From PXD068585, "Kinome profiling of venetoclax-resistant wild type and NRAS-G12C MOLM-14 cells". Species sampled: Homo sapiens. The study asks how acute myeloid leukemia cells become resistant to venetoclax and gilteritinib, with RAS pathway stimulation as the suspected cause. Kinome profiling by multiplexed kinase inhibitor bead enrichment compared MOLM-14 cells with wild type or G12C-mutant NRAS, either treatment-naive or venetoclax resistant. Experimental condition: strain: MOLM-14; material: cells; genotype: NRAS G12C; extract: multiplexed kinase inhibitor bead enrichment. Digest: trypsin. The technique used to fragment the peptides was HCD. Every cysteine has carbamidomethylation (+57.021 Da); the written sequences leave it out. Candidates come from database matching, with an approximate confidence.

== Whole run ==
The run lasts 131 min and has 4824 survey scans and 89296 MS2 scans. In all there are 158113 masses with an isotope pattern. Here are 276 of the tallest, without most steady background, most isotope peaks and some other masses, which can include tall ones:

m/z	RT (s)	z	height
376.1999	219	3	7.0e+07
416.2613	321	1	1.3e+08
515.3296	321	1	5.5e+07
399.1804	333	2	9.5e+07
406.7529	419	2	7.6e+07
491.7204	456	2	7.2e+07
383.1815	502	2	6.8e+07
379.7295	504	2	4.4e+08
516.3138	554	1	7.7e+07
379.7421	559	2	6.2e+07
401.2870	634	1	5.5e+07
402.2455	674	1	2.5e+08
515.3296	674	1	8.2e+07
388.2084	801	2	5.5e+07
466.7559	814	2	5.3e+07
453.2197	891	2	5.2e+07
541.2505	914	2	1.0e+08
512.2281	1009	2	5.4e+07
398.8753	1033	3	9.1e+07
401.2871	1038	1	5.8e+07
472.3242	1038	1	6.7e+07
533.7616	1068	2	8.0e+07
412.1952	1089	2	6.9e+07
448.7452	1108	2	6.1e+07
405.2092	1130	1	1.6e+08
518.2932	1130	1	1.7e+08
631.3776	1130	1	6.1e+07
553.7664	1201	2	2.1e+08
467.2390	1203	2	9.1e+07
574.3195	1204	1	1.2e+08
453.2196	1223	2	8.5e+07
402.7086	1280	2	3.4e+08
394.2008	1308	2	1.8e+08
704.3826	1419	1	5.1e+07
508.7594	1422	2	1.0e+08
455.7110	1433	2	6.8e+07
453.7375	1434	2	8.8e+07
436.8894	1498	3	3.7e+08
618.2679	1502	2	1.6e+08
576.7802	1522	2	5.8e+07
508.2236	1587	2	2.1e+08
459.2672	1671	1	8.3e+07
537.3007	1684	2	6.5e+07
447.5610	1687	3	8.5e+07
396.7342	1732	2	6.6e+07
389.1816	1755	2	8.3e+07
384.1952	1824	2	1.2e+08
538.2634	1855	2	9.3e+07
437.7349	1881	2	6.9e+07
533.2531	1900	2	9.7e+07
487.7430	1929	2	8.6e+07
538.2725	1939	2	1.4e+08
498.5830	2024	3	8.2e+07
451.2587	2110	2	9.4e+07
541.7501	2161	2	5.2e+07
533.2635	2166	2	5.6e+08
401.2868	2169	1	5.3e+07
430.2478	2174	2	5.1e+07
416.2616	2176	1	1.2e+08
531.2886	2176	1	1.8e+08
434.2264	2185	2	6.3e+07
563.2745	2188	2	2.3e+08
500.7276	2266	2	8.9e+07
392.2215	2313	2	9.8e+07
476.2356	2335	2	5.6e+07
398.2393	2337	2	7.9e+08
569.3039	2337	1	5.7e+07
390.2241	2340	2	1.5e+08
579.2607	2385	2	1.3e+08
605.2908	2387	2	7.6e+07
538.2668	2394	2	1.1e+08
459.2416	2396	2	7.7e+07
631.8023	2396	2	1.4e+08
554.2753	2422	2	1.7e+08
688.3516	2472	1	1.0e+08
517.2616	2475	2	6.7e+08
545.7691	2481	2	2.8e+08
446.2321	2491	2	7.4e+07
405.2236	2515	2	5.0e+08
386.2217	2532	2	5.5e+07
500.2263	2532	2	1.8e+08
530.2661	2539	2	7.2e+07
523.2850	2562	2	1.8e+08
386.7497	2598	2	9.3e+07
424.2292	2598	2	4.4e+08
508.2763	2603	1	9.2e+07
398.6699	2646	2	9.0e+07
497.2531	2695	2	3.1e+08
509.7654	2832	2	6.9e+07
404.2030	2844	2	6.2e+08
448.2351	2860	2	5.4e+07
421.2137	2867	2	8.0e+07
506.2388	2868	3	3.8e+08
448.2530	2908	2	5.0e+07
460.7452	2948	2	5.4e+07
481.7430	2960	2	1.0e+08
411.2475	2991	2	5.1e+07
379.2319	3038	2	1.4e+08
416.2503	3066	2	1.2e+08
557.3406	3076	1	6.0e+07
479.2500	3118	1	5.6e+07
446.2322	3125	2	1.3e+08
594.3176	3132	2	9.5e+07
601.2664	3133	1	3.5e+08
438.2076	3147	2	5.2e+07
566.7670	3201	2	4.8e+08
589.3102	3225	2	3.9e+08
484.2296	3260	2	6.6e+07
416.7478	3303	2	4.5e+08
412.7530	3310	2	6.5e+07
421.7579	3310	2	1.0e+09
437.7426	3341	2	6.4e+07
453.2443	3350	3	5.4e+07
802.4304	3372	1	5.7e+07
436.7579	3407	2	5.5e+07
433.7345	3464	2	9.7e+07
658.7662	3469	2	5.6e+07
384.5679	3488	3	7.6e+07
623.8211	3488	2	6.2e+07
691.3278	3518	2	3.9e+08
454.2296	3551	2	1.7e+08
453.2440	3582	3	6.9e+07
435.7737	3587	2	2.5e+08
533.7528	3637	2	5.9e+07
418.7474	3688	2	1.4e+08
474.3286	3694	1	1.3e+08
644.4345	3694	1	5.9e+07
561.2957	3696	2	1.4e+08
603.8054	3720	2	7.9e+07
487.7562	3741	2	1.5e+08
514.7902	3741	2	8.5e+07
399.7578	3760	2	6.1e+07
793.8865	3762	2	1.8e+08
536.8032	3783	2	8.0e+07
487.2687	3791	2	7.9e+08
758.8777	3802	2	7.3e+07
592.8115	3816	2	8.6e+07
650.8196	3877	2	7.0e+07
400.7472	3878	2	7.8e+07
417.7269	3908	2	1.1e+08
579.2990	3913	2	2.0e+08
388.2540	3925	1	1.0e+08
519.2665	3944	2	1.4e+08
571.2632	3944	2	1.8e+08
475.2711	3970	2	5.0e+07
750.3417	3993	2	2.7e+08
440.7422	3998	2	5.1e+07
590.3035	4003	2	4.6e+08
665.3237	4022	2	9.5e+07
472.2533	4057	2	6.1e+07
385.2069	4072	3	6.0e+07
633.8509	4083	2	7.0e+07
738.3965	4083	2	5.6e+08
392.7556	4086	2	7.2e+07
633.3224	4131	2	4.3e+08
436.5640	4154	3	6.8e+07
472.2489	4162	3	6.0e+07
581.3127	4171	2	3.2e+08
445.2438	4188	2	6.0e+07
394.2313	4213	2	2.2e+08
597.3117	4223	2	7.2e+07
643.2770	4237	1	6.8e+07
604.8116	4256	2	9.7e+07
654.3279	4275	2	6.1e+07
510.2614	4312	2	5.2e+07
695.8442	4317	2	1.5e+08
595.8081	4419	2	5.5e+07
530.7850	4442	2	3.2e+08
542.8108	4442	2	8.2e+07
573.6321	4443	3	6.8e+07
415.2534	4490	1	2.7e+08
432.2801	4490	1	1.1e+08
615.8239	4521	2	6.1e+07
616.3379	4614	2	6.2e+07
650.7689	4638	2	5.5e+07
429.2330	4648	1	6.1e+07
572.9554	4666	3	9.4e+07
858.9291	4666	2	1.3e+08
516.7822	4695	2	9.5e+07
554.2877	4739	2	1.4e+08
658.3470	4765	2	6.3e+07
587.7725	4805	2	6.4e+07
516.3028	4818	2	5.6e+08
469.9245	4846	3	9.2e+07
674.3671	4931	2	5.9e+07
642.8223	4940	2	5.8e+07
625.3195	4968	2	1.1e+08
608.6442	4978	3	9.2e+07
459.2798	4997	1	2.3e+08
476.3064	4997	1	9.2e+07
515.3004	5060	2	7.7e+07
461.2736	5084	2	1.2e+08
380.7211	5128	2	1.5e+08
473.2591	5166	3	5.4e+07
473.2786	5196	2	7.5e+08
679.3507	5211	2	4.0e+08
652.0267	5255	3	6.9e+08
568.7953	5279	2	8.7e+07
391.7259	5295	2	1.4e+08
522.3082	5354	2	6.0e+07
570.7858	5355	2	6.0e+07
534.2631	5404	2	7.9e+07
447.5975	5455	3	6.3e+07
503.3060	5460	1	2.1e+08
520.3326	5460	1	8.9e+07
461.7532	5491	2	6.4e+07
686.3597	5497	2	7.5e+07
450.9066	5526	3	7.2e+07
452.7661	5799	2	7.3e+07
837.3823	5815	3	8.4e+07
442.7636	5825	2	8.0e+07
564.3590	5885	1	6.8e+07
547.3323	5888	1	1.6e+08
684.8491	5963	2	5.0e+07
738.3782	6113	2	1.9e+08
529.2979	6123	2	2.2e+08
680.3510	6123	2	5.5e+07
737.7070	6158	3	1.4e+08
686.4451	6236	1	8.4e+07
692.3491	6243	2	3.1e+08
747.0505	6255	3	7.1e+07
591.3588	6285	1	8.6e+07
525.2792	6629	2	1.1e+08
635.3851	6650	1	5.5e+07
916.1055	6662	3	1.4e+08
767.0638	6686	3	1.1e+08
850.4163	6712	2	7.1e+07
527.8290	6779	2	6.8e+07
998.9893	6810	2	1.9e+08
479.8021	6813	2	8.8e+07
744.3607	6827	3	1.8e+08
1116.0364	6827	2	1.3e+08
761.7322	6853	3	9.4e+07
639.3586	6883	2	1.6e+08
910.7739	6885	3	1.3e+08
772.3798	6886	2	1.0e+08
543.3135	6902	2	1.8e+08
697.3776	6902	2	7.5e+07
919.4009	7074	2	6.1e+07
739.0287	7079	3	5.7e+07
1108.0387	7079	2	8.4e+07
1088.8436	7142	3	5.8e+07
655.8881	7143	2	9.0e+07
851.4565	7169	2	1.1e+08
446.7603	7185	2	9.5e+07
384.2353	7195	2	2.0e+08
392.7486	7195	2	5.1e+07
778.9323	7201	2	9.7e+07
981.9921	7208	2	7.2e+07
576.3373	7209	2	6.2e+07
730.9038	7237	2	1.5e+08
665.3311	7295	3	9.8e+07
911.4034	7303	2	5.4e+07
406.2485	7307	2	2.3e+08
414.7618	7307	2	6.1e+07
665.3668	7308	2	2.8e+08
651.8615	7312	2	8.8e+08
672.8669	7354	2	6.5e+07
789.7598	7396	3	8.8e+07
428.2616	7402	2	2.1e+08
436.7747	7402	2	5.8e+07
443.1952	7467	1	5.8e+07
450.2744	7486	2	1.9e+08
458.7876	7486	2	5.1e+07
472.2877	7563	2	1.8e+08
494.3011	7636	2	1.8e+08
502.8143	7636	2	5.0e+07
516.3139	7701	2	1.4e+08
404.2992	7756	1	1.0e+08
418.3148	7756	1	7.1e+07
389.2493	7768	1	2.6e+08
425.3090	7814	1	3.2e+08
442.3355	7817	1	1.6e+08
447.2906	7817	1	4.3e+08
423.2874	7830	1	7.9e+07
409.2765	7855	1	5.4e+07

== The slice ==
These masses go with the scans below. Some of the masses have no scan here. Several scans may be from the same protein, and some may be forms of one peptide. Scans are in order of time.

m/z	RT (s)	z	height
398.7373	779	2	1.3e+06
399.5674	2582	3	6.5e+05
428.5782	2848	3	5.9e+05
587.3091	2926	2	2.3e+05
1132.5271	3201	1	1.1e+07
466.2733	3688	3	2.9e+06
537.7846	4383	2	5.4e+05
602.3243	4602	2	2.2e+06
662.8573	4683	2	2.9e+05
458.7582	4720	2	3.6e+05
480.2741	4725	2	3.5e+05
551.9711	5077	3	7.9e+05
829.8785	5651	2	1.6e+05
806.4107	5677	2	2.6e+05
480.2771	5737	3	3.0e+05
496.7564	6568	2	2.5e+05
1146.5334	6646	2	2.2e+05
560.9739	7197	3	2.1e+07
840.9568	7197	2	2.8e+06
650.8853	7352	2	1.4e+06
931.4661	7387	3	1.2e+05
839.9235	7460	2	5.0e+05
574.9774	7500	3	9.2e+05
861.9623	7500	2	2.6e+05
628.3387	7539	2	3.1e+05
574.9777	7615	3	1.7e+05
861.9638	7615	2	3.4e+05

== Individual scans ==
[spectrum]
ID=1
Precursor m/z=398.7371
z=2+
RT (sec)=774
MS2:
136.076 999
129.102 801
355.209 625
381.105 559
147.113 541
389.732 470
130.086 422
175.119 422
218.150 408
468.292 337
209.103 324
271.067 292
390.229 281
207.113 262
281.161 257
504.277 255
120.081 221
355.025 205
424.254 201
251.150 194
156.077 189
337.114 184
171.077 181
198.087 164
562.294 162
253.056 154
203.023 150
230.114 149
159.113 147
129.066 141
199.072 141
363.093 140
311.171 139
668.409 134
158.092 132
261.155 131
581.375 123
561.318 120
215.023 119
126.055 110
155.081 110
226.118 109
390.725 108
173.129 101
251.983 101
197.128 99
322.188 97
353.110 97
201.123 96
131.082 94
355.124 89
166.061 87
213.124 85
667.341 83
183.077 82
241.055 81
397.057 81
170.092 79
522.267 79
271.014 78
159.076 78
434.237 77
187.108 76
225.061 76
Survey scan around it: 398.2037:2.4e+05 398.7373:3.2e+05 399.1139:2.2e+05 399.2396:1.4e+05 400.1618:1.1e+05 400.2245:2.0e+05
Candidate sequences:
1) QSIIHAK (0.99)
Assignments: y(1) at 147.113, y(2) at 218.150, y(3) at 355.209, y(4) at 468.292, y(5) at 581.375, y(6) at 668.409, y(1)-H2O at 129.102, y(1)-NH3 at 130.086, y(2)-NH3 at 201.123, b(2)-H2O at 198.087, b(2)-NH3 at 199.072, b(3)-H2O at 311.171, b(4)-H2O at 424.254, b(5)-H2O at 561.318, b(5)-NH3 at 562.294, b(5)-H2O²⁺ at 281.161, precursor-H2O²⁺ at 389.732, int(IHA) at 322.188

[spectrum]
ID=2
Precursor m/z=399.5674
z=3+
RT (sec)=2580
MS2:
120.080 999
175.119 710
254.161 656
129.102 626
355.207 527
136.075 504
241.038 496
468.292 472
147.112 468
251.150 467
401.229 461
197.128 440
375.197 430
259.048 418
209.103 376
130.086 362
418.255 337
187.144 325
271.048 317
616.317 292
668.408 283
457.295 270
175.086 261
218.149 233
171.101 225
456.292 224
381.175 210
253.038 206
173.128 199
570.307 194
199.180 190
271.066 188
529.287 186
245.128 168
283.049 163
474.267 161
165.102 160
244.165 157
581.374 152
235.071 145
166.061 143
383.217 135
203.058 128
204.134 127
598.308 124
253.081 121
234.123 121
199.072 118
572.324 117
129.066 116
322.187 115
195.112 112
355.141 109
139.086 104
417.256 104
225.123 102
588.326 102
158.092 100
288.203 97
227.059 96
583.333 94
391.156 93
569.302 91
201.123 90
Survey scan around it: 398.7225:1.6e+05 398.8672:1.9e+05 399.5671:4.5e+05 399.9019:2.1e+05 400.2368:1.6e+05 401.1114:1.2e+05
Relative to scan 1, this peptide measures about 400.22 Da heavier. The peaks in common include that scan's y(1), y(2), y(3), y(4), y(5) and y(6).
Candidate sequences:
1) RPFQSIIHAK (0.99)
Assignments: y(1) at 147.112, y(2) at 218.149, y(3) at 355.207, y(4) at 468.292, y(5) at 581.374, y(6) at 668.408, b(2) at 254.161, b(3) at 401.229, b(4) at 529.287, b(5) at 616.317, y(1)-H2O at 129.102, y(1)-NH3 at 130.086, y(2)-NH3 at 201.123, b(3)-H2O at 383.217, b(5)-H2O at 598.308, a(5) at 588.326, int(IHA) at 322.187, imm. F at 120.080

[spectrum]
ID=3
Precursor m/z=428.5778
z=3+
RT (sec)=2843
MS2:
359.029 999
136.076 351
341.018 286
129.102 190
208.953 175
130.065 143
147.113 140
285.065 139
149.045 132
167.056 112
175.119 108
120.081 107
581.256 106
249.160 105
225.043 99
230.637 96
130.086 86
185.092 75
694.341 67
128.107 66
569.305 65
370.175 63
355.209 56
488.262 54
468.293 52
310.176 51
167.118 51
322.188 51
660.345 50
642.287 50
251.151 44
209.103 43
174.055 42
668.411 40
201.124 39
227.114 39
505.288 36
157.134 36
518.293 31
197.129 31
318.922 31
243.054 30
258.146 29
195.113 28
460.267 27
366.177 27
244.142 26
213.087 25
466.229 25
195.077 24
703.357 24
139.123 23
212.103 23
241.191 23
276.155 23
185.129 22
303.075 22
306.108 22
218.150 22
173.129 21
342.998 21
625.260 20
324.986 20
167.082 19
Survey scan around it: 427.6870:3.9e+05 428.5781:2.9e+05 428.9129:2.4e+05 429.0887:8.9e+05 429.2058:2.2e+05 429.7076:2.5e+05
Compared with scan 2, the neutral mass is about 87.03 Da heavier. Recurring here: scan 2's y(1), y(2), y(3), y(4) and y(6). Shifted by that mass: that scan's b(3) to 488.262 (b(4) here), b(5) to 703.357 (b(6) here).
Candidate sequences:
1) SRPFQSIIHAK (0.90)
Assignments: y(1) at 147.113, y(2) at 218.150, y(3) at 355.209, y(4) at 468.293, y(6) at 668.411, b(2) at 244.142, b(4) at 488.262, b(6) at 703.357, y(1)-H2O at 129.102, y(1)-NH3 at 130.086, y(2)-NH3 at 201.124, b(2)-NH3 at 227.114, a(4) at 460.267, imm. F at 120.081

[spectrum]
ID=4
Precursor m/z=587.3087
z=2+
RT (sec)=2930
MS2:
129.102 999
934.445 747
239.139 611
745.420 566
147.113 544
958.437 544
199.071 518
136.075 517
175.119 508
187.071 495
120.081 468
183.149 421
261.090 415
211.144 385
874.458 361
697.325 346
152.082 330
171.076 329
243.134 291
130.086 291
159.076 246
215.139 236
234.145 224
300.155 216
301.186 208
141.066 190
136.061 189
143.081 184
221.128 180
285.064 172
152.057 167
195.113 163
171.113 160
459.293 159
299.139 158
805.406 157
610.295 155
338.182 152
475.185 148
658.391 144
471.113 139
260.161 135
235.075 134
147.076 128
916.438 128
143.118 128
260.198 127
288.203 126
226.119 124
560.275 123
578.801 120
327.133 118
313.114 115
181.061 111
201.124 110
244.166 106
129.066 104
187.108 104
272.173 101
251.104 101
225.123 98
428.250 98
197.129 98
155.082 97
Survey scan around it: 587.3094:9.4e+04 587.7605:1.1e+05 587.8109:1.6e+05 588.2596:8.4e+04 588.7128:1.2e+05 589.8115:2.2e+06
Candidate sequences:
1) GELESAQAQIK (0.99)
Assignments: y(1) at 147.113, y(2) at 260.198, y(4) at 459.293, y(6) at 658.391, y(7) at 745.420, y(8) at 874.458, b(2) at 187.071, b(3) at 300.155, y(1)-H2O at 129.102, y(1)-NH3 at 130.086, a(2) at 159.076, precursor-NH3²⁺ at 578.801

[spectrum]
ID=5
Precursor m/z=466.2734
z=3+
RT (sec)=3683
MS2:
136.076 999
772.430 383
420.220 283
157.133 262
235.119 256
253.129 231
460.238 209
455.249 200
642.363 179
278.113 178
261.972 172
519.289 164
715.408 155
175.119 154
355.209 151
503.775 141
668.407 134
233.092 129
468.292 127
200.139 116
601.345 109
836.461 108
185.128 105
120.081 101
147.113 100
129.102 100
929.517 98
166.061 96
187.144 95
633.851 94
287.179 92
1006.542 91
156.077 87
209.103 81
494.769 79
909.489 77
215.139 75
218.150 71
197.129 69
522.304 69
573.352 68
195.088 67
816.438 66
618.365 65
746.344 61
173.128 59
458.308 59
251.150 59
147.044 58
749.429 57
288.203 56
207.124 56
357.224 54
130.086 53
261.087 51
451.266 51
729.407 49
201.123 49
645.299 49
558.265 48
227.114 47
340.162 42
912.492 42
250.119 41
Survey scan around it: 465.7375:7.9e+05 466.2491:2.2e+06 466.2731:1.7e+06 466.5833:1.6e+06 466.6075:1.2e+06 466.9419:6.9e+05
Relative to scan 3, the neutral mass is about 113.09 Da heavier. Recurring here: scan 3's y(1), y(2), y(3), y(4) and y(6). Moved by the same mass: that scan's b(2) to 357.224 (b(3) here), b(4) to 601.345 (b(5) here), b(6) to 816.438 (b(7) here).
Candidate sequences:
1) LSRPFQSIIHAK (0.99)
Assignments: y(1) at 147.113, y(2) at 218.150, y(3) at 355.209, y(4) at 468.292, y(6) at 668.407, y(11)²⁺ at 642.363, b(2) at 201.123, b(3) at 357.224, b(5) at 601.345, b(6) at 729.407, b(7) at 816.438, b(8) at 929.517, y(1)-H2O at 129.102, y(1)-NH3 at 130.086, y(2)-H2O at 200.139, y(4)-NH3 at 451.266, y(11)-NH3²⁺ at 633.851, b(8)-NH3 at 912.492, a(2) at 173.128, a(5) at 573.352, imm. F at 120.081
Looks chimeric with: YNIPHGPVVGSTR (3+, m/z 466.25): y(1) at 175.119, b(2) at 278.113, y(4) at 420.220, y(5) at 519.289, y(7) at 715.408, y(8) at 772.430, y(9) at 909.489, y(10) at 1006.542

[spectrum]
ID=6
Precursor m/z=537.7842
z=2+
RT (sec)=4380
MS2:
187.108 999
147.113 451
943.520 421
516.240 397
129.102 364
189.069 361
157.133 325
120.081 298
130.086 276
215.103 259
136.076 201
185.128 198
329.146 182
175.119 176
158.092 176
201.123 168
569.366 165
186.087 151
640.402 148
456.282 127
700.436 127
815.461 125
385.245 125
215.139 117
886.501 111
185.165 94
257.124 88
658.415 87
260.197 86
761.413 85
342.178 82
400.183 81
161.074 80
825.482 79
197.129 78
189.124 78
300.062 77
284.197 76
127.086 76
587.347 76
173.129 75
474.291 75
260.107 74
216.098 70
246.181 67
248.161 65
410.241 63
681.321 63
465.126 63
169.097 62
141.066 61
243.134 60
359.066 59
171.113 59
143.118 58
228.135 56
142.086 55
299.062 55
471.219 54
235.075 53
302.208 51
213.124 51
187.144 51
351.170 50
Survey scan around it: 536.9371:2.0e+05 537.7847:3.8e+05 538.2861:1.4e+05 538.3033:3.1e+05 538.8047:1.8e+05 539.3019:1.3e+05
Candidate sequences:
1) MGADLNNIVK (0.99)
Assignments: y(1) at 147.113, y(2) at 246.181, y(5) at 587.347, y(6) at 700.436, y(7) at 815.461, y(8) at 886.501, y(9) at 943.520, b(2) at 189.069, b(3) at 260.107, y(1)-H2O at 129.102, y(1)-NH3 at 130.086, y(4)-NH3 at 456.282, a(2) at 161.074, int(LNN) at 342.178

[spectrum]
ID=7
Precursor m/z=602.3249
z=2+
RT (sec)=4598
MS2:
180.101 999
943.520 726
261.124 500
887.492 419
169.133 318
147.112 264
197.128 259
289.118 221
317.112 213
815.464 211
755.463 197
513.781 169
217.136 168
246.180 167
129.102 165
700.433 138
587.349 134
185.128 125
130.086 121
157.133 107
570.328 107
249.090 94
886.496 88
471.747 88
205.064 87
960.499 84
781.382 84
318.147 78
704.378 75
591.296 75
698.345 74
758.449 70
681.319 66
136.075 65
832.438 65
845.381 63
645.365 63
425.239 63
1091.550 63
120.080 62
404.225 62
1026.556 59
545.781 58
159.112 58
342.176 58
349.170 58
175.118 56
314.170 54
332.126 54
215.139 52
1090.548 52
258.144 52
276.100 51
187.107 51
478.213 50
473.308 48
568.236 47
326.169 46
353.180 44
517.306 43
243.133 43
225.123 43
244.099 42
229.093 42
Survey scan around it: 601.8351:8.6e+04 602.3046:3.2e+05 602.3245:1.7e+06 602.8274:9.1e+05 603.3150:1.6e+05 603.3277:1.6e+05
Relative to scan 6, this peptide measures about 129.08 Da heavier. The peaks in common include that scan's y(1), y(2), y(5), y(6), y(7), y(8) and y(9). Moved by the same mass: that scan's b(2) to 318.147 (b(3) here).
Candidate sequences:
1) LM[Oxidation]GADLNNIVK (0.99)
Assignments: y(1) at 147.112, y(2) at 246.180, y(4) at 473.308, y(5) at 587.349, y(6) at 700.433, y(7) at 815.464, y(8) at 886.496, y(9) at 943.520, y(10) at 1090.548, y(10)²⁺ at 545.781, b(2) at 261.124, b(3) at 318.147, b(8) at 845.381, y(1)-H2O at 129.102, y(1)-NH3 at 130.086, y(5)-NH3 at 570.328, y(10)-CH4SO at 1026.556, y(10)-CH4SO²⁺ at 513.781, b(2)-CH4SO at 197.128, b(8)-CH4SO at 781.382, int(M[Oxidation]GA) at 276.100, int(LNN) at 342.176, y(10) isotope at 1091.550

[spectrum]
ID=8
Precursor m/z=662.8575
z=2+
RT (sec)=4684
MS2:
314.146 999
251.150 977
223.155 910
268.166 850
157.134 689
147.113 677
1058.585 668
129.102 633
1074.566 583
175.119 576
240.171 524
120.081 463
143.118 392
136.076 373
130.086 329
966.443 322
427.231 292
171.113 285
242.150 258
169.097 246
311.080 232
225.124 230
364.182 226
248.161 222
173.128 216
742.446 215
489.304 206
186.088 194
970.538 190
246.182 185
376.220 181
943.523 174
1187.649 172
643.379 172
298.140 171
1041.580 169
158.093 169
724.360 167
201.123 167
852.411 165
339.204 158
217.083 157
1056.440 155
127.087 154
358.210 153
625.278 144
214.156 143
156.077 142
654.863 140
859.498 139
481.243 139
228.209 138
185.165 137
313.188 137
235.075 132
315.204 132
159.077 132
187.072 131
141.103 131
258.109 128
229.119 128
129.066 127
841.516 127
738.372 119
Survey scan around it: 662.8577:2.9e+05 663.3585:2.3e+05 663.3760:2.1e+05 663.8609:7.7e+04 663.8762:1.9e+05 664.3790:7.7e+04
Compared with scan 6, the neutral mass is about 250.15 Da heavier. Recurring here: that scan's y(1), y(2) and y(9).
Candidate sequences:
1) HLMGADLNNIVK (0.99)
Assignments: y(1) at 147.113, y(2) at 246.182, y(9) at 943.523, y(10) at 1074.566, y(11) at 1187.649, b(2) at 251.150, b(6) at 625.278, b(7) at 738.372, b(8) at 852.411, b(9) at 966.443, y(1)-H2O at 129.102, y(1)-NH3 at 130.086, b(3)-H2O at 364.182, a(2) at 223.155

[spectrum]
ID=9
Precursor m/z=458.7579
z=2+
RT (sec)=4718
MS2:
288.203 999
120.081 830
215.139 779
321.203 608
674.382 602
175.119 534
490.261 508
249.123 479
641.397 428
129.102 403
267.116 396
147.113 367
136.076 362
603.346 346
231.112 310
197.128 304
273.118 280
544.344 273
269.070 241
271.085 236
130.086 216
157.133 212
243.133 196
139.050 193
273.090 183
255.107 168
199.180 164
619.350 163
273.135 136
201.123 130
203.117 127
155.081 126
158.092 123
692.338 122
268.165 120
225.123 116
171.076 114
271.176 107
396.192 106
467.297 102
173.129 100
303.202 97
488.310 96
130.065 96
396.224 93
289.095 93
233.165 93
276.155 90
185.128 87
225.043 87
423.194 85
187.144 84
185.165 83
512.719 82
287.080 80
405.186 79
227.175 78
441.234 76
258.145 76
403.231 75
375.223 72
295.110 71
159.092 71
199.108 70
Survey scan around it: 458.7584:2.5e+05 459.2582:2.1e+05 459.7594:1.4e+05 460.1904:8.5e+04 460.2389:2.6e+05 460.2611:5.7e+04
Candidate sequences:
1) ELALSDLR (0.99)
Assignments: y(1) at 175.119, y(2) at 288.203, y(3) at 403.231, y(4) at 490.261, y(5) at 603.346, y(6) at 674.382, b(2) at 243.133, y(1)-NH3 at 158.092, y(2)-NH3 at 271.176, b(2)-H2O at 225.123, a(2) at 215.139

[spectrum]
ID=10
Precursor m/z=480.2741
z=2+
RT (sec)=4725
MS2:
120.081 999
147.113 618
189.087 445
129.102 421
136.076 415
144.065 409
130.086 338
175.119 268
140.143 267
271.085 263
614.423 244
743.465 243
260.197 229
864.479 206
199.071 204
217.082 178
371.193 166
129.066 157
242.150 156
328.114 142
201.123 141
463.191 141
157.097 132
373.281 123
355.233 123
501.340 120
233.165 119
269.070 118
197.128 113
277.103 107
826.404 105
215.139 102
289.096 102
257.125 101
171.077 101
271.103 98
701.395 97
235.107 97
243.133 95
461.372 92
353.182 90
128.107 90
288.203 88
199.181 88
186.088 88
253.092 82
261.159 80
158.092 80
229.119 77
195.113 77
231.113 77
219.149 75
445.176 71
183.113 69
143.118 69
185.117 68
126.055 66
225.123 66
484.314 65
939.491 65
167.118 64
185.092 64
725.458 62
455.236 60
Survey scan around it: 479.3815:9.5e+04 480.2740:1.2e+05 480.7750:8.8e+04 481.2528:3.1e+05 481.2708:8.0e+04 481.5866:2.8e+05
Candidate sequences:
1) ESEIQLLK (0.85)
2) DTEIQLLK (0.05)
Assignments (top candidate): y(1) at 147.113, y(2) at 260.197, y(3) at 373.281, y(4) at 501.340, y(5) at 614.423, y(6) at 743.465, b(2) at 217.082, y(1)-H2O at 129.102, y(1)-NH3 at 130.086, y(4)-NH3 at 484.314, y(6)-H2O at 725.458, b(2)-H2O at 199.071, b(3)-H2O at 328.114, a(2) at 189.087, int(EIQ-H2O) at 353.182, int(IQL) at 355.233, int(EIQ) at 371.193

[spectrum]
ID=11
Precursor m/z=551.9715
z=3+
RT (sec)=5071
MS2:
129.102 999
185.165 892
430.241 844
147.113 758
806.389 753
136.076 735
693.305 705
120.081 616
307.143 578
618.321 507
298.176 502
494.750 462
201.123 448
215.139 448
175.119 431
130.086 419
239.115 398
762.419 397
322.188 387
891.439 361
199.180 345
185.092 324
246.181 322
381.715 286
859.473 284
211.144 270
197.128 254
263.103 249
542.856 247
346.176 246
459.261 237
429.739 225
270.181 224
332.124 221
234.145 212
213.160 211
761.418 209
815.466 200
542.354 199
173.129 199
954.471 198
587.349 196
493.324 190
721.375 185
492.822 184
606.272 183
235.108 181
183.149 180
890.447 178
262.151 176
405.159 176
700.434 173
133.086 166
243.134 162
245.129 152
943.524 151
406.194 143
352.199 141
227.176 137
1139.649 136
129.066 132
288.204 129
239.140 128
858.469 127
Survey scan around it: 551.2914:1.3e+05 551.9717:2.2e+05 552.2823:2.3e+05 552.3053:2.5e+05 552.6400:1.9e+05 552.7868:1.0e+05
Relative to scan 7, this peptide measures about 450.26 Da heavier. Shared peaks include scan 7's y(1), y(2), y(5), y(6), y(7) and y(9).
Candidate sequences:
1) LVTHLM[Oxidation]GADLNNIVK (0.98)
Assignments: y(1) at 147.113, y(2) at 246.181, y(5) at 587.349, y(6) at 700.434, y(7) at 815.466, y(9) at 943.524, y(13)²⁺ at 721.375, b(2) at 213.160, b(9) at 954.471, y(1)-H2O at 129.102, y(1)-NH3 at 130.086, y(11)-CH4SO at 1139.649, a(2) at 185.165

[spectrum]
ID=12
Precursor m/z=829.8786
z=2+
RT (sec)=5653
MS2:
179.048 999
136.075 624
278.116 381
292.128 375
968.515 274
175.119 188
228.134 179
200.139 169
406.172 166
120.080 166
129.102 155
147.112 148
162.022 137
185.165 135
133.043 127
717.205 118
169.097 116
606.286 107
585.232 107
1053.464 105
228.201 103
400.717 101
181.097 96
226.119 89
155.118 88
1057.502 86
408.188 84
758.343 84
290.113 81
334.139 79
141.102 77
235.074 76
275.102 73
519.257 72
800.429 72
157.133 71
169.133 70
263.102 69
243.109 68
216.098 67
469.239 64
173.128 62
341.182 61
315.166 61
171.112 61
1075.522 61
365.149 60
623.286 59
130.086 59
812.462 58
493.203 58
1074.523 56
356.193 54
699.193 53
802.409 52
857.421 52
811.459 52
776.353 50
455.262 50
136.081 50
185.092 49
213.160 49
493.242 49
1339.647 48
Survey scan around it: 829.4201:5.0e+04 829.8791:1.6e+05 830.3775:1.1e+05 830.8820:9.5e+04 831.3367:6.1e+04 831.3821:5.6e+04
Candidate sequences:
1) YQNLSPVGSGAYGSVC (0.99)
Assignments: y(1) at 179.048, y(2) at 278.116, y(3) at 365.149, y(5) at 585.232, y(11) at 1053.464, b(2) at 292.128, b(3) at 406.172, b(4) at 519.257, b(5) at 606.286, b(7) at 802.409, b(11) at 1074.523, b(2)-NH3 at 275.102, b(11)-NH3 at 1057.502, int(SP) at 185.092, int(NL-CO) at 200.139, int(SGA) at 216.098, int(NL) at 228.134, int(QN) at 243.109, int(NLS) at 315.166, int(SPVG) at 341.182, int(QNL) at 356.193, int(PVGSGA) at 469.239, imm. C(cam) at 133.043, imm. Y at 136.075, b(11) isotope at 1075.522

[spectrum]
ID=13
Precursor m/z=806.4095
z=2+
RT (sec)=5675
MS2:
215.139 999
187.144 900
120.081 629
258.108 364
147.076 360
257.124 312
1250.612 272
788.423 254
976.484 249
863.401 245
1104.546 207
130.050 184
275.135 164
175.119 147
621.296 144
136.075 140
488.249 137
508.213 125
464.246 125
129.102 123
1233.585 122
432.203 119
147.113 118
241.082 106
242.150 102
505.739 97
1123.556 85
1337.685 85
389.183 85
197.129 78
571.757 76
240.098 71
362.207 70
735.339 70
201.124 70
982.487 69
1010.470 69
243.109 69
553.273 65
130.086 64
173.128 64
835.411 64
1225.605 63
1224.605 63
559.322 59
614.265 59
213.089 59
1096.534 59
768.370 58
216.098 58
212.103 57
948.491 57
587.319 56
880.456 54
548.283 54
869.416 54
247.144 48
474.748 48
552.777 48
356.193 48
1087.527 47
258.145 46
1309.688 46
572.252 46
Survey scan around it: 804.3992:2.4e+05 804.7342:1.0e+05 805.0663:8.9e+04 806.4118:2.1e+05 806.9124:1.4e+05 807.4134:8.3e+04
Candidate sequences:
1) TLFPGTDHINQLQQ (0.99)
Assignments: y(1) at 147.076, y(2) at 275.135, y(7) at 880.456, y(11) at 1250.612, b(2) at 215.139, b(3) at 362.207, b(8) at 869.416, b(10) at 1096.534, b(11) at 1224.605, b(12) at 1337.685, y(1)-NH3 at 130.050, y(2)-H2O at 257.124, y(2)-NH3 at 258.108, y(11)-NH3 at 1233.585, b(2)-H2O at 197.129, a(2) at 187.144, a(12) at 1309.688, int(QL) at 242.150, int(NQ) at 243.109, int(INQ) at 356.193, int(PGTDH) at 508.213, int(PGTDHI) at 621.296, imm. F at 120.081, b(11) isotope at 1225.605

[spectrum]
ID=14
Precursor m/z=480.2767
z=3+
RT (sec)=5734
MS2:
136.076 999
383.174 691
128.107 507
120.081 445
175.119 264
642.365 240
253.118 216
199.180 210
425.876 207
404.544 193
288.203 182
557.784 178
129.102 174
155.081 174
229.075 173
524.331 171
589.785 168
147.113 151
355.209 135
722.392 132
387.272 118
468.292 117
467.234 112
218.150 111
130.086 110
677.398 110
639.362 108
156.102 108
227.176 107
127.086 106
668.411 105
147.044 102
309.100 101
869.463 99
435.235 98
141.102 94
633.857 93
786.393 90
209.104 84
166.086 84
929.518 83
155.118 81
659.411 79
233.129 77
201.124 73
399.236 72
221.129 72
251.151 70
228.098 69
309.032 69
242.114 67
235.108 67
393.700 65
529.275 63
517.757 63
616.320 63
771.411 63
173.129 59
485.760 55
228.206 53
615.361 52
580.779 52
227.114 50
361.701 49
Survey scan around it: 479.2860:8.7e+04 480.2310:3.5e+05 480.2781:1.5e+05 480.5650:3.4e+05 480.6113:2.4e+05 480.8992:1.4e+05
Against scan 5, this peptide measures about 42.01 Da heavier. Shared peaks include that scan's y(1), y(2), y(3), y(4), y(6) and y(11)²⁺. Moved by the same mass: that scan's b(3) to 399.236, b(6) to 771.411.
Candidate sequences:
1) [Acetyl]-LSRPFQSIIHAK (0.80)
Assignments: y(1) at 147.113, y(2) at 218.150, y(3) at 355.209, y(4) at 468.292, y(6) at 668.411, y(11)²⁺ at 642.365, b(1) at 156.102, b(3) at 399.236, b(6) at 771.411, y(1)-H2O at 129.102, y(1)-NH3 at 130.086, y(2)-NH3 at 201.124, y(11)-NH3²⁺ at 633.857, a(1) at 128.107, imm. F at 120.081

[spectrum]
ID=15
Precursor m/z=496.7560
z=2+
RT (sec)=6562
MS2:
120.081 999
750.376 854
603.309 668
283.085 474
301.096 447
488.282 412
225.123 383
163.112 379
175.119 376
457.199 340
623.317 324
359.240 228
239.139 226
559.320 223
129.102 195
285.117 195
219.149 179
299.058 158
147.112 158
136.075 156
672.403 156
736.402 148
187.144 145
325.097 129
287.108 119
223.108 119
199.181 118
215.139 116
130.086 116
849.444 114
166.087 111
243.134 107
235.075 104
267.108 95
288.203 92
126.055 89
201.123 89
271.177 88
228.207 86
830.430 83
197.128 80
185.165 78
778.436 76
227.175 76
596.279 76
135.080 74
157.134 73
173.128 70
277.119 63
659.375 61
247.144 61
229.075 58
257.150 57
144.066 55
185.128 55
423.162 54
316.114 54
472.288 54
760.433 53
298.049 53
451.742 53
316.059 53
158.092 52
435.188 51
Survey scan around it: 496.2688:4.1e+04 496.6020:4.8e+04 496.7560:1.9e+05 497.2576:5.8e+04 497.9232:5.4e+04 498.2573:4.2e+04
Candidate sequences:
1) [Acetyl]-TVFDEAIR (0.90)
Assignments: y(1) at 175.119, y(2) at 288.203, y(3) at 359.240, y(4) at 488.282, y(5) at 603.309, y(6) at 750.376, y(7) at 849.444, b(1) at 144.066, b(2) at 243.134, y(1)-NH3 at 158.092, y(2)-NH3 at 271.177, b(2)-H2O at 225.123, a(2) at 215.139, int(AI-CO) at 157.134, int(AI) at 185.128, int(VF-CO) at 219.149, int(VF) at 247.144, int(DEA) at 316.114, imm. F at 120.081

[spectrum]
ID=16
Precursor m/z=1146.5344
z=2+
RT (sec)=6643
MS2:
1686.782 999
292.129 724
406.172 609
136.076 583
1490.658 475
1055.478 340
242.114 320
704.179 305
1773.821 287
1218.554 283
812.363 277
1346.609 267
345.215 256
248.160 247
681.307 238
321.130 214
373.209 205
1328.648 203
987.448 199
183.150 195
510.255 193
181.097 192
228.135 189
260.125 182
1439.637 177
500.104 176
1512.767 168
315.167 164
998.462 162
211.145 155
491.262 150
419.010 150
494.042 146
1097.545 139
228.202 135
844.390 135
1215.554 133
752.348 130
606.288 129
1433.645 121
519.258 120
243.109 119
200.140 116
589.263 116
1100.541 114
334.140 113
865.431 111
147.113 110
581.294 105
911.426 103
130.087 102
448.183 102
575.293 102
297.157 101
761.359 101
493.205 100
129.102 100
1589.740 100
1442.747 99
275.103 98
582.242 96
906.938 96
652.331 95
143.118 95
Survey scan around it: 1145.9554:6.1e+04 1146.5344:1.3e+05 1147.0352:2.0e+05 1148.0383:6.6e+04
Against scan 12, the neutral mass is about 633.31 Da heavier. Recurring here: scan 12's b(2), b(3), b(4) and b(5). Moved by the same mass: that scan's y(1) to 812.363 (y(7) here), y(2) to 911.426 (y(8) here), y(3) to 998.462 (y(9) here), y(5) to 1218.554 (y(11) here), y(11) to 1686.782 (y(17) here).
Candidate sequences:
1) YQNLSPVGSGAYGSVCAAFDTK (0.99)
Assignments: y(1) at 147.113, y(2) at 248.160, y(4) at 510.255, y(5) at 581.294, y(6) at 652.331, y(7) at 812.363, y(8) at 911.426, y(9) at 998.462, y(10) at 1055.478, y(11) at 1218.554, y(13) at 1346.609, y(14) at 1433.645, y(15) at 1490.658, y(16) at 1589.740, y(17) at 1686.782, y(18) at 1773.821, b(2) at 292.129, b(3) at 406.172, b(4) at 519.258, b(5) at 606.288, y(1)-H2O at 129.102, y(1)-NH3 at 130.087, b(2)-NH3 at 275.103, b(5)-NH3 at 589.263, a(4) at 491.262, int(NL-CO) at 200.140, int(NL) at 228.135, int(QN) at 243.109, int(NLS-H2O) at 297.157, int(NLS) at 315.167, int(AFD) at 334.140, imm. Y at 136.076

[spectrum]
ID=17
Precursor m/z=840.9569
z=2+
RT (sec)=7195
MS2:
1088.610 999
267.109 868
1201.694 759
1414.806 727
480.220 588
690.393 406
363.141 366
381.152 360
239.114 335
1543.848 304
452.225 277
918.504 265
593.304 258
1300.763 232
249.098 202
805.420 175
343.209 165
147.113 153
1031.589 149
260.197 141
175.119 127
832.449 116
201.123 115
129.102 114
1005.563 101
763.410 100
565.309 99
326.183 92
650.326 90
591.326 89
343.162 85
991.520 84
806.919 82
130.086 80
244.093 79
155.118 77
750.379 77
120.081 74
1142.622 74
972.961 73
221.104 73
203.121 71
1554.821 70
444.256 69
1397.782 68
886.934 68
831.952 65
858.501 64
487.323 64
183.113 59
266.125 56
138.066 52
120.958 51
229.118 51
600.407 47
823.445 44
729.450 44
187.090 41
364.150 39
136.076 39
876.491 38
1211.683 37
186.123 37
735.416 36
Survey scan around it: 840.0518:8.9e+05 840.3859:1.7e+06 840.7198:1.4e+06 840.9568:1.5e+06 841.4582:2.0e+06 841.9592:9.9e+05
Candidate sequences:
1) HENVIGLLDVFTPAR (0.99)
Assignments: y(1) at 175.119, y(3) at 343.209, y(4) at 444.256, y(5) at 591.326, y(6) at 690.393, y(7) at 805.420, y(8) at 918.504, y(9) at 1031.589, y(10) at 1088.610, y(11) at 1201.694, y(12) at 1300.763, y(13) at 1414.806, y(14) at 1543.848, b(2) at 267.109, b(3) at 381.152, b(4) at 480.220, b(5) at 593.304, b(6) at 650.326, b(7) at 763.410, b(8) at 876.491, b(9) at 991.520, y(3)-NH3 at 326.183, y(13)-NH3 at 1397.782, b(2)-H2O at 249.098, b(3)-H2O at 363.141, a(2) at 239.114, a(4) at 452.225, a(5) at 565.309, a(7) at 735.416, precursor-H2O²⁺ at 831.952, precursor-NH3²⁺ at 832.449, int(LD-CO) at 201.123, int(LD) at 229.118, int(EN) at 244.093, int(ENV) at 343.162, imm. F at 120.081

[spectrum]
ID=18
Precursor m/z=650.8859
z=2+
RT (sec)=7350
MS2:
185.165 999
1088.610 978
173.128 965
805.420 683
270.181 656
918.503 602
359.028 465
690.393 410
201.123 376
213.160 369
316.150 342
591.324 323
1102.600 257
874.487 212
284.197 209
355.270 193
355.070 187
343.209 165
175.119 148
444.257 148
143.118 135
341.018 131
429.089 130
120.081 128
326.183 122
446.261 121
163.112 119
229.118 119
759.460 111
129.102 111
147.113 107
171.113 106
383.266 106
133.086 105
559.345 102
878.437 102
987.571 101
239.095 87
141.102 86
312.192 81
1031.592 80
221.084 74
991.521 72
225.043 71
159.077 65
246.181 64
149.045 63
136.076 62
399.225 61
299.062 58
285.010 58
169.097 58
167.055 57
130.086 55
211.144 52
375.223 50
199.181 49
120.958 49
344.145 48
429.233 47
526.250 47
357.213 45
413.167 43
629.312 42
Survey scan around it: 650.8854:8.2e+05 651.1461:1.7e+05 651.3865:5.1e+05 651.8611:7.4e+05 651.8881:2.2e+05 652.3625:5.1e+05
Compared with scan 17, the neutral mass is about 380.14 Da lighter. The peaks in common include scan 17's y(3), y(4), y(5), y(6), y(7), y(8), y(9) and y(10). Shifted by that mass: scan 17's b(5) to 213.160 (b(2) here), b(6) to 270.181 (b(3) here), b(7) to 383.266 (b(4) here).
Candidate sequences:
1) VIGLLDVFTPAR (0.99)
Assignments: y(1) at 175.119, y(3) at 343.209, y(4) at 444.257, y(5) at 591.324, y(6) at 690.393, y(7) at 805.420, y(8) at 918.503, y(9) at 1031.592, y(10) at 1088.610, b(2) at 213.160, b(3) at 270.181, b(4) at 383.266, y(3)-NH3 at 326.183, a(2) at 185.165, a(4) at 355.270, int(PA-CO) at 141.102, int(IG-CO) at 143.118, int(PA) at 169.097, int(IG) at 171.113, int(LD-CO) at 201.123, int(LD) at 229.118, int(IGL) at 284.197, int(GLLD) at 399.225, imm. F at 120.081

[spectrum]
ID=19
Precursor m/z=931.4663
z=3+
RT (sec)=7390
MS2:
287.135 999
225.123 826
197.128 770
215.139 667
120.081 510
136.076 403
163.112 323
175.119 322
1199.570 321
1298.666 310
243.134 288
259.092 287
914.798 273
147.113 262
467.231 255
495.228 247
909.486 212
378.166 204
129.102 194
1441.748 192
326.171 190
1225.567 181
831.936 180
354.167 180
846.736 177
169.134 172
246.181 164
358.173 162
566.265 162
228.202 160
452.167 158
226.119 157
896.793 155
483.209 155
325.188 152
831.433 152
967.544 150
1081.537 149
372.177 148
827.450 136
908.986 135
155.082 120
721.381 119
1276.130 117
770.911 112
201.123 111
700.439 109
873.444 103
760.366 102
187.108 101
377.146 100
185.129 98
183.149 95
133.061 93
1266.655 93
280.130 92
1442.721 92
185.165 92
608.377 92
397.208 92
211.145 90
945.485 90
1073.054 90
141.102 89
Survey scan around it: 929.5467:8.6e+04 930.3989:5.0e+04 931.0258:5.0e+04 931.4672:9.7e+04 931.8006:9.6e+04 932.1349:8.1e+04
Candidate sequences:
1) [Acetyl]-SLEEFNDVYLVTHLM[Oxidation]GADLNNIVK (0.35)
Assignments: y(1) at 147.113, y(2) at 246.181, y(6) at 700.439, y(13) at 1441.748, y(13)²⁺ at 721.381, y(14)²⁺ at 770.911, y(15)²⁺ at 827.450, y(16)²⁺ at 908.986, y(19)²⁺ at 1073.054, b(2) at 243.134, b(3) at 372.177, y(1)-H2O at 129.102, b(2)-H2O at 225.123, b(3)-H2O at 354.167, b(4)-H2O at 483.209, a(2) at 215.139, int(FND) at 377.146, int(DVY) at 378.166, imm. F at 120.081, imm. Y at 136.076, y(16)²⁺ isotope at 909.486

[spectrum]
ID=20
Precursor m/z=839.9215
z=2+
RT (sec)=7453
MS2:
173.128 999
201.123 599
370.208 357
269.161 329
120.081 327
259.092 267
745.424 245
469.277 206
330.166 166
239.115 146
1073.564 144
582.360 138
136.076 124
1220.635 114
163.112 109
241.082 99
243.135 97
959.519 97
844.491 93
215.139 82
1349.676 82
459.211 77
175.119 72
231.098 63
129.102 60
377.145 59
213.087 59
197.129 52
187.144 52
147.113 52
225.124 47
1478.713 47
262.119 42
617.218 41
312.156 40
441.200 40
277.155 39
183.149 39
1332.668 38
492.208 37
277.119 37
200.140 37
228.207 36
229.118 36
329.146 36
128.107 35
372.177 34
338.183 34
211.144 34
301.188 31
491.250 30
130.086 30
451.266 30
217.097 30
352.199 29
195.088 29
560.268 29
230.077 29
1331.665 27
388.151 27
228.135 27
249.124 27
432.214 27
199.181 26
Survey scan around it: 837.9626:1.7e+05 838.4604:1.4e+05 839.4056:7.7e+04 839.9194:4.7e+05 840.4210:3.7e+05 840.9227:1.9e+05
Candidate sequences:
1) SLEEFNDVYLVTHL (0.99)
Assignments: y(2) at 269.161, y(3) at 370.208, y(4) at 469.277, y(5) at 582.360, y(6) at 745.424, y(7) at 844.491, y(8) at 959.519, y(9) at 1073.564, y(10) at 1220.635, y(11) at 1349.676, y(12) at 1478.713, b(2) at 201.123, b(3) at 330.166, b(4) at 459.211, y(3)-H2O at 352.199, y(4)-H2O at 451.266, y(11)-H2O at 1331.665, b(3)-H2O at 312.156, b(4)-H2O at 441.200, a(2) at 173.128, int(LE-CO) at 215.139, int(LE-H2O) at 225.124, int(ND) at 230.077, int(EE-CO) at 231.098, int(TH) at 239.115, int(EE-H2O) at 241.082, int(LE) at 243.135, int(EF-CO) at 249.124, int(EE) at 259.092, int(FN) at 262.119, int(EF) at 277.119, int(YL) at 277.155, int(NDV) at 329.146, int(VTH) at 338.183, int(LEE) at 372.177, int(FND) at 377.145, int(DVYL) at 491.250, int(NDVY) at 492.208, imm. F at 120.081, imm. Y at 136.076, y(11)-H2O isotope at 1332.668

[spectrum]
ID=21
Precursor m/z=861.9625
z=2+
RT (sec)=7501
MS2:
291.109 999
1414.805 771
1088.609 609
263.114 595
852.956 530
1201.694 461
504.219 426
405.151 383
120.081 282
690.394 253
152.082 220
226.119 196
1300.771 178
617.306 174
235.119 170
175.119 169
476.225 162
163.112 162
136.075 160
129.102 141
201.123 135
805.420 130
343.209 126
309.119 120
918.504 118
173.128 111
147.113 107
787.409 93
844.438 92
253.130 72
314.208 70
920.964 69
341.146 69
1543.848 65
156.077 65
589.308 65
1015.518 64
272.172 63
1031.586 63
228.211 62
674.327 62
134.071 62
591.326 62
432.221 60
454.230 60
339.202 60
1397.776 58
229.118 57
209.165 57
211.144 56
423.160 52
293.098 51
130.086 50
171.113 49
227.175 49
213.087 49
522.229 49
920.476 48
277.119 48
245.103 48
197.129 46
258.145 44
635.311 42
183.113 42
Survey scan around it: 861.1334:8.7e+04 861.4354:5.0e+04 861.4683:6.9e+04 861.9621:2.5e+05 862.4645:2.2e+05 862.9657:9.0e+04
Compared with scan 17, this peptide measures about 42.01 Da heavier. The peaks in common include that scan's y(5), y(6), y(9), y(10), y(11), y(12), y(13) and y(14). Shifted by that mass: that scan's b(2) to 309.119, b(3) to 423.160, b(4) to 522.229, b(5) to 635.311, b(7) to 805.420.
Candidate sequences:
1) [Acetyl]-HENVIGLLDVFTPAR (0.90)
Assignments: y(1) at 175.119, y(3) at 343.209, y(5) at 591.326, y(6) at 690.394, y(9) at 1031.586, y(10) at 1088.609, y(11) at 1201.694, y(12) at 1300.771, y(13) at 1414.805, y(14) at 1543.848, b(2) at 309.119, b(3) at 423.160, b(4) at 522.229, b(5) at 635.311, b(7) at 805.420, b(8) at 918.504, y(13)-NH3 at 1397.776, b(2)-H2O at 291.109, b(3)-H2O at 405.151, b(4)-H2O at 504.219, b(5)-H2O at 617.306, b(6)-H2O at 674.327, b(7)-H2O at 787.409, b(9)-H2O at 1015.518, a(1) at 152.082, precursor-H2O²⁺ at 852.956, int(IG) at 171.113, int(LD-CO) at 201.123, int(LL) at 227.175, int(LD) at 229.118, imm. F at 120.081

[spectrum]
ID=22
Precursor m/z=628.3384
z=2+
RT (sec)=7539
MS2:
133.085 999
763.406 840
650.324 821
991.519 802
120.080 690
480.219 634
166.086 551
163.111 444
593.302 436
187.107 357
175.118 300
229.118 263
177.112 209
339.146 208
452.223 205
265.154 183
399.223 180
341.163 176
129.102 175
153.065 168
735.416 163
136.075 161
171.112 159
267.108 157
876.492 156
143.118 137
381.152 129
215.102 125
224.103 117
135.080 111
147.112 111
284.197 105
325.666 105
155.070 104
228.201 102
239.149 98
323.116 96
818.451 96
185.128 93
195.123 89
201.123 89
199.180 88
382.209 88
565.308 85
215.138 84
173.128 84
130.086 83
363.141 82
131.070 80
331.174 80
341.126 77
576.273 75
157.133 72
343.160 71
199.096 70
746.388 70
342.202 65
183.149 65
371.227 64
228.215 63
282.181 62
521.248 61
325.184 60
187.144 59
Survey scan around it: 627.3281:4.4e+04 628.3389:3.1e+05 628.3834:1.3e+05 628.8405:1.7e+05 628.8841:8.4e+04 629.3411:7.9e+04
Against scan 17, the neutral mass is about 425.24 Da lighter. Recurring here: scan 17's b(2), b(3), b(4), b(5), b(6), b(7), b(8) and b(9). Moved by the same mass: scan 17's y(5) to 166.086 (y(1) here), y(6) to 265.154 (y(2) here).
Candidate sequences:
1) HENVIGLLDVF (0.99)
Assignments: y(1) at 166.086, y(2) at 265.154, b(2) at 267.108, b(3) at 381.152, b(4) at 480.219, b(5) at 593.302, b(6) at 650.324, b(6)²⁺ at 325.666, b(7) at 763.406, b(7)²⁺ at 382.209, b(8) at 876.492, b(9) at 991.519, b(3)-H2O at 363.141, b(5)-NH3 at 576.273, b(7)-NH3 at 746.388, a(4) at 452.223, a(5) at 565.308, a(7) at 735.416, int(IG-CO) at 143.118, int(IG) at 171.112, int(DV-CO) at 187.107, int(LD-CO) at 201.123, int(DV) at 215.102, int(LD) at 229.118, int(IGL) at 284.197, int(LLD) at 342.202, int(ENV) at 343.160, int(GLLD) at 399.223, imm. F at 120.080

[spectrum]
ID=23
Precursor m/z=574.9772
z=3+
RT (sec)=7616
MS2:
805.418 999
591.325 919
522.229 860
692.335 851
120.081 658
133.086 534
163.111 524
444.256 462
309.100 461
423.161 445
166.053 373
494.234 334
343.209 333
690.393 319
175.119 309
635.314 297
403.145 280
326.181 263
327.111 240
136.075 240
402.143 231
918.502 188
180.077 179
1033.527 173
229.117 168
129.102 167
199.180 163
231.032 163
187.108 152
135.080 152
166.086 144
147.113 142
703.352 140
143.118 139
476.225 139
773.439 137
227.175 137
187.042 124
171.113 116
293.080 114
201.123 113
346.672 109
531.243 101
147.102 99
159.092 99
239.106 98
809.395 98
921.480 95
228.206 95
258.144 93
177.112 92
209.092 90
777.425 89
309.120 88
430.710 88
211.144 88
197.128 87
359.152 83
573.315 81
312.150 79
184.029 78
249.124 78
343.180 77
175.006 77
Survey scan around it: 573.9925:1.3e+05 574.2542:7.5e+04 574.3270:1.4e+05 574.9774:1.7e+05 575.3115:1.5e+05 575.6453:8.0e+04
The same neutral mass as scan 21, at another charge, but 2 min later. The peaks in common include scan 21's b(4), b(5), b(7), b(8), y(1), y(3), y(5) and y(6).
Candidate sequences:
1) [Acetyl]-HENVIGLLDVFTPAR (0.90)
Assignments: y(1) at 175.119, y(3) at 343.209, y(4) at 444.256, y(5) at 591.325, y(6) at 690.393, b(1) at 180.077, b(2) at 309.120, b(3) at 423.161, b(4) at 522.229, b(5) at 635.314, b(6) at 692.335, b(6)²⁺ at 346.672, b(7) at 805.418, b(8) at 918.502, b(9) at 1033.527, y(3)-NH3 at 326.181, y(5)-H2O at 573.315, a(4) at 494.234, a(7) at 777.425, int(IG-CO) at 143.118, int(IG) at 171.113, int(LL-CO) at 199.180, int(LD-CO) at 201.123, int(LL) at 227.175, int(LD) at 229.117, int(FT) at 249.124, imm. F at 120.081

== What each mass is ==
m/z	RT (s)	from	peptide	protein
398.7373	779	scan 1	QSIIHAK	MAPK14
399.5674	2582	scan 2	RPFQSIIHAK	MAPK14
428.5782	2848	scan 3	SRPFQSIIHAK	MAPK14
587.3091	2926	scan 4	GELESAQAQIK	CEP135
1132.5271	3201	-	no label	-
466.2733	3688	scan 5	LSRPFQSIIHAK	MAPK14
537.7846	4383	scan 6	MGADLNNIVK	MAPK14 (or a close relative)
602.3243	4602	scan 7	LM[Oxidation]GADLNNIVK	MAPK14 (or a close relative)
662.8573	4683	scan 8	HLMGADLNNIVK	MAPK14
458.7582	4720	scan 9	ELALSDLR	CEP135
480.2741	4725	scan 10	ESEIQLLK	-
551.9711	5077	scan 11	LVTHLM[Oxidation]GADLNNIVK	MAPK14
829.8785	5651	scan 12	YQNLSPVGSGAYGSVC	MAPK14
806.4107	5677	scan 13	TLFPGTDHINQLQQ	a variant or close relative of MAPK14
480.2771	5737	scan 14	[Acetyl]-LSRPFQSIIHAK (uncertain)	MAPK14, if the peptide is right
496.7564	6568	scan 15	[Acetyl]-TVFDEAIR	RAC2 (or a close relative)
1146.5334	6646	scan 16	YQNLSPVGSGAYGSVCAAFDTK	MAPK14
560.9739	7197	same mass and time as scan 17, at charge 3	HENVIGLLDVFTPAR	MAPK14
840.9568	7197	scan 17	HENVIGLLDVFTPAR	MAPK14
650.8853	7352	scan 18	VIGLLDVFTPAR	MAPK14
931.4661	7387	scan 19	[Acetyl]-SLEEFNDVYLVTHLM[Oxidation]GADLNNIVK (only a guess)	MAPK14, if the peptide is right
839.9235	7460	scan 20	SLEEFNDVYLVTHL	MAPK14
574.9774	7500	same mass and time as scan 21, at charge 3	[Acetyl]-HENVIGLLDVFTPAR	MAPK14
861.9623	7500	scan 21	[Acetyl]-HENVIGLLDVFTPAR	MAPK14
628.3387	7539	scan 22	HENVIGLLDVF	MAPK14 (or a close relative)
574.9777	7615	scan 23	[Acetyl]-HENVIGLLDVFTPAR	MAPK14
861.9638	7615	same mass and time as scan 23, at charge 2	[Acetyl]-HENVIGLLDVFTPAR	MAPK14

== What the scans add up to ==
- Scans 1, 2, 3, 5, 6, 7, 8, 11, 12, 13, 16, 17, 18, 20, 21, 22 and 23: 15 peptides of Mitogen-activated protein kinase 14 (MAPK14, Q16539) or of its close relatives. Scans 14 and 19 may belong here too.
- Scans 4 and 9: 2 peptides of Centrosomal protein of 135 kDa (CEP135, Q66GS9). These scans cover residues 572-579 and 692-702 of its 1140 residues.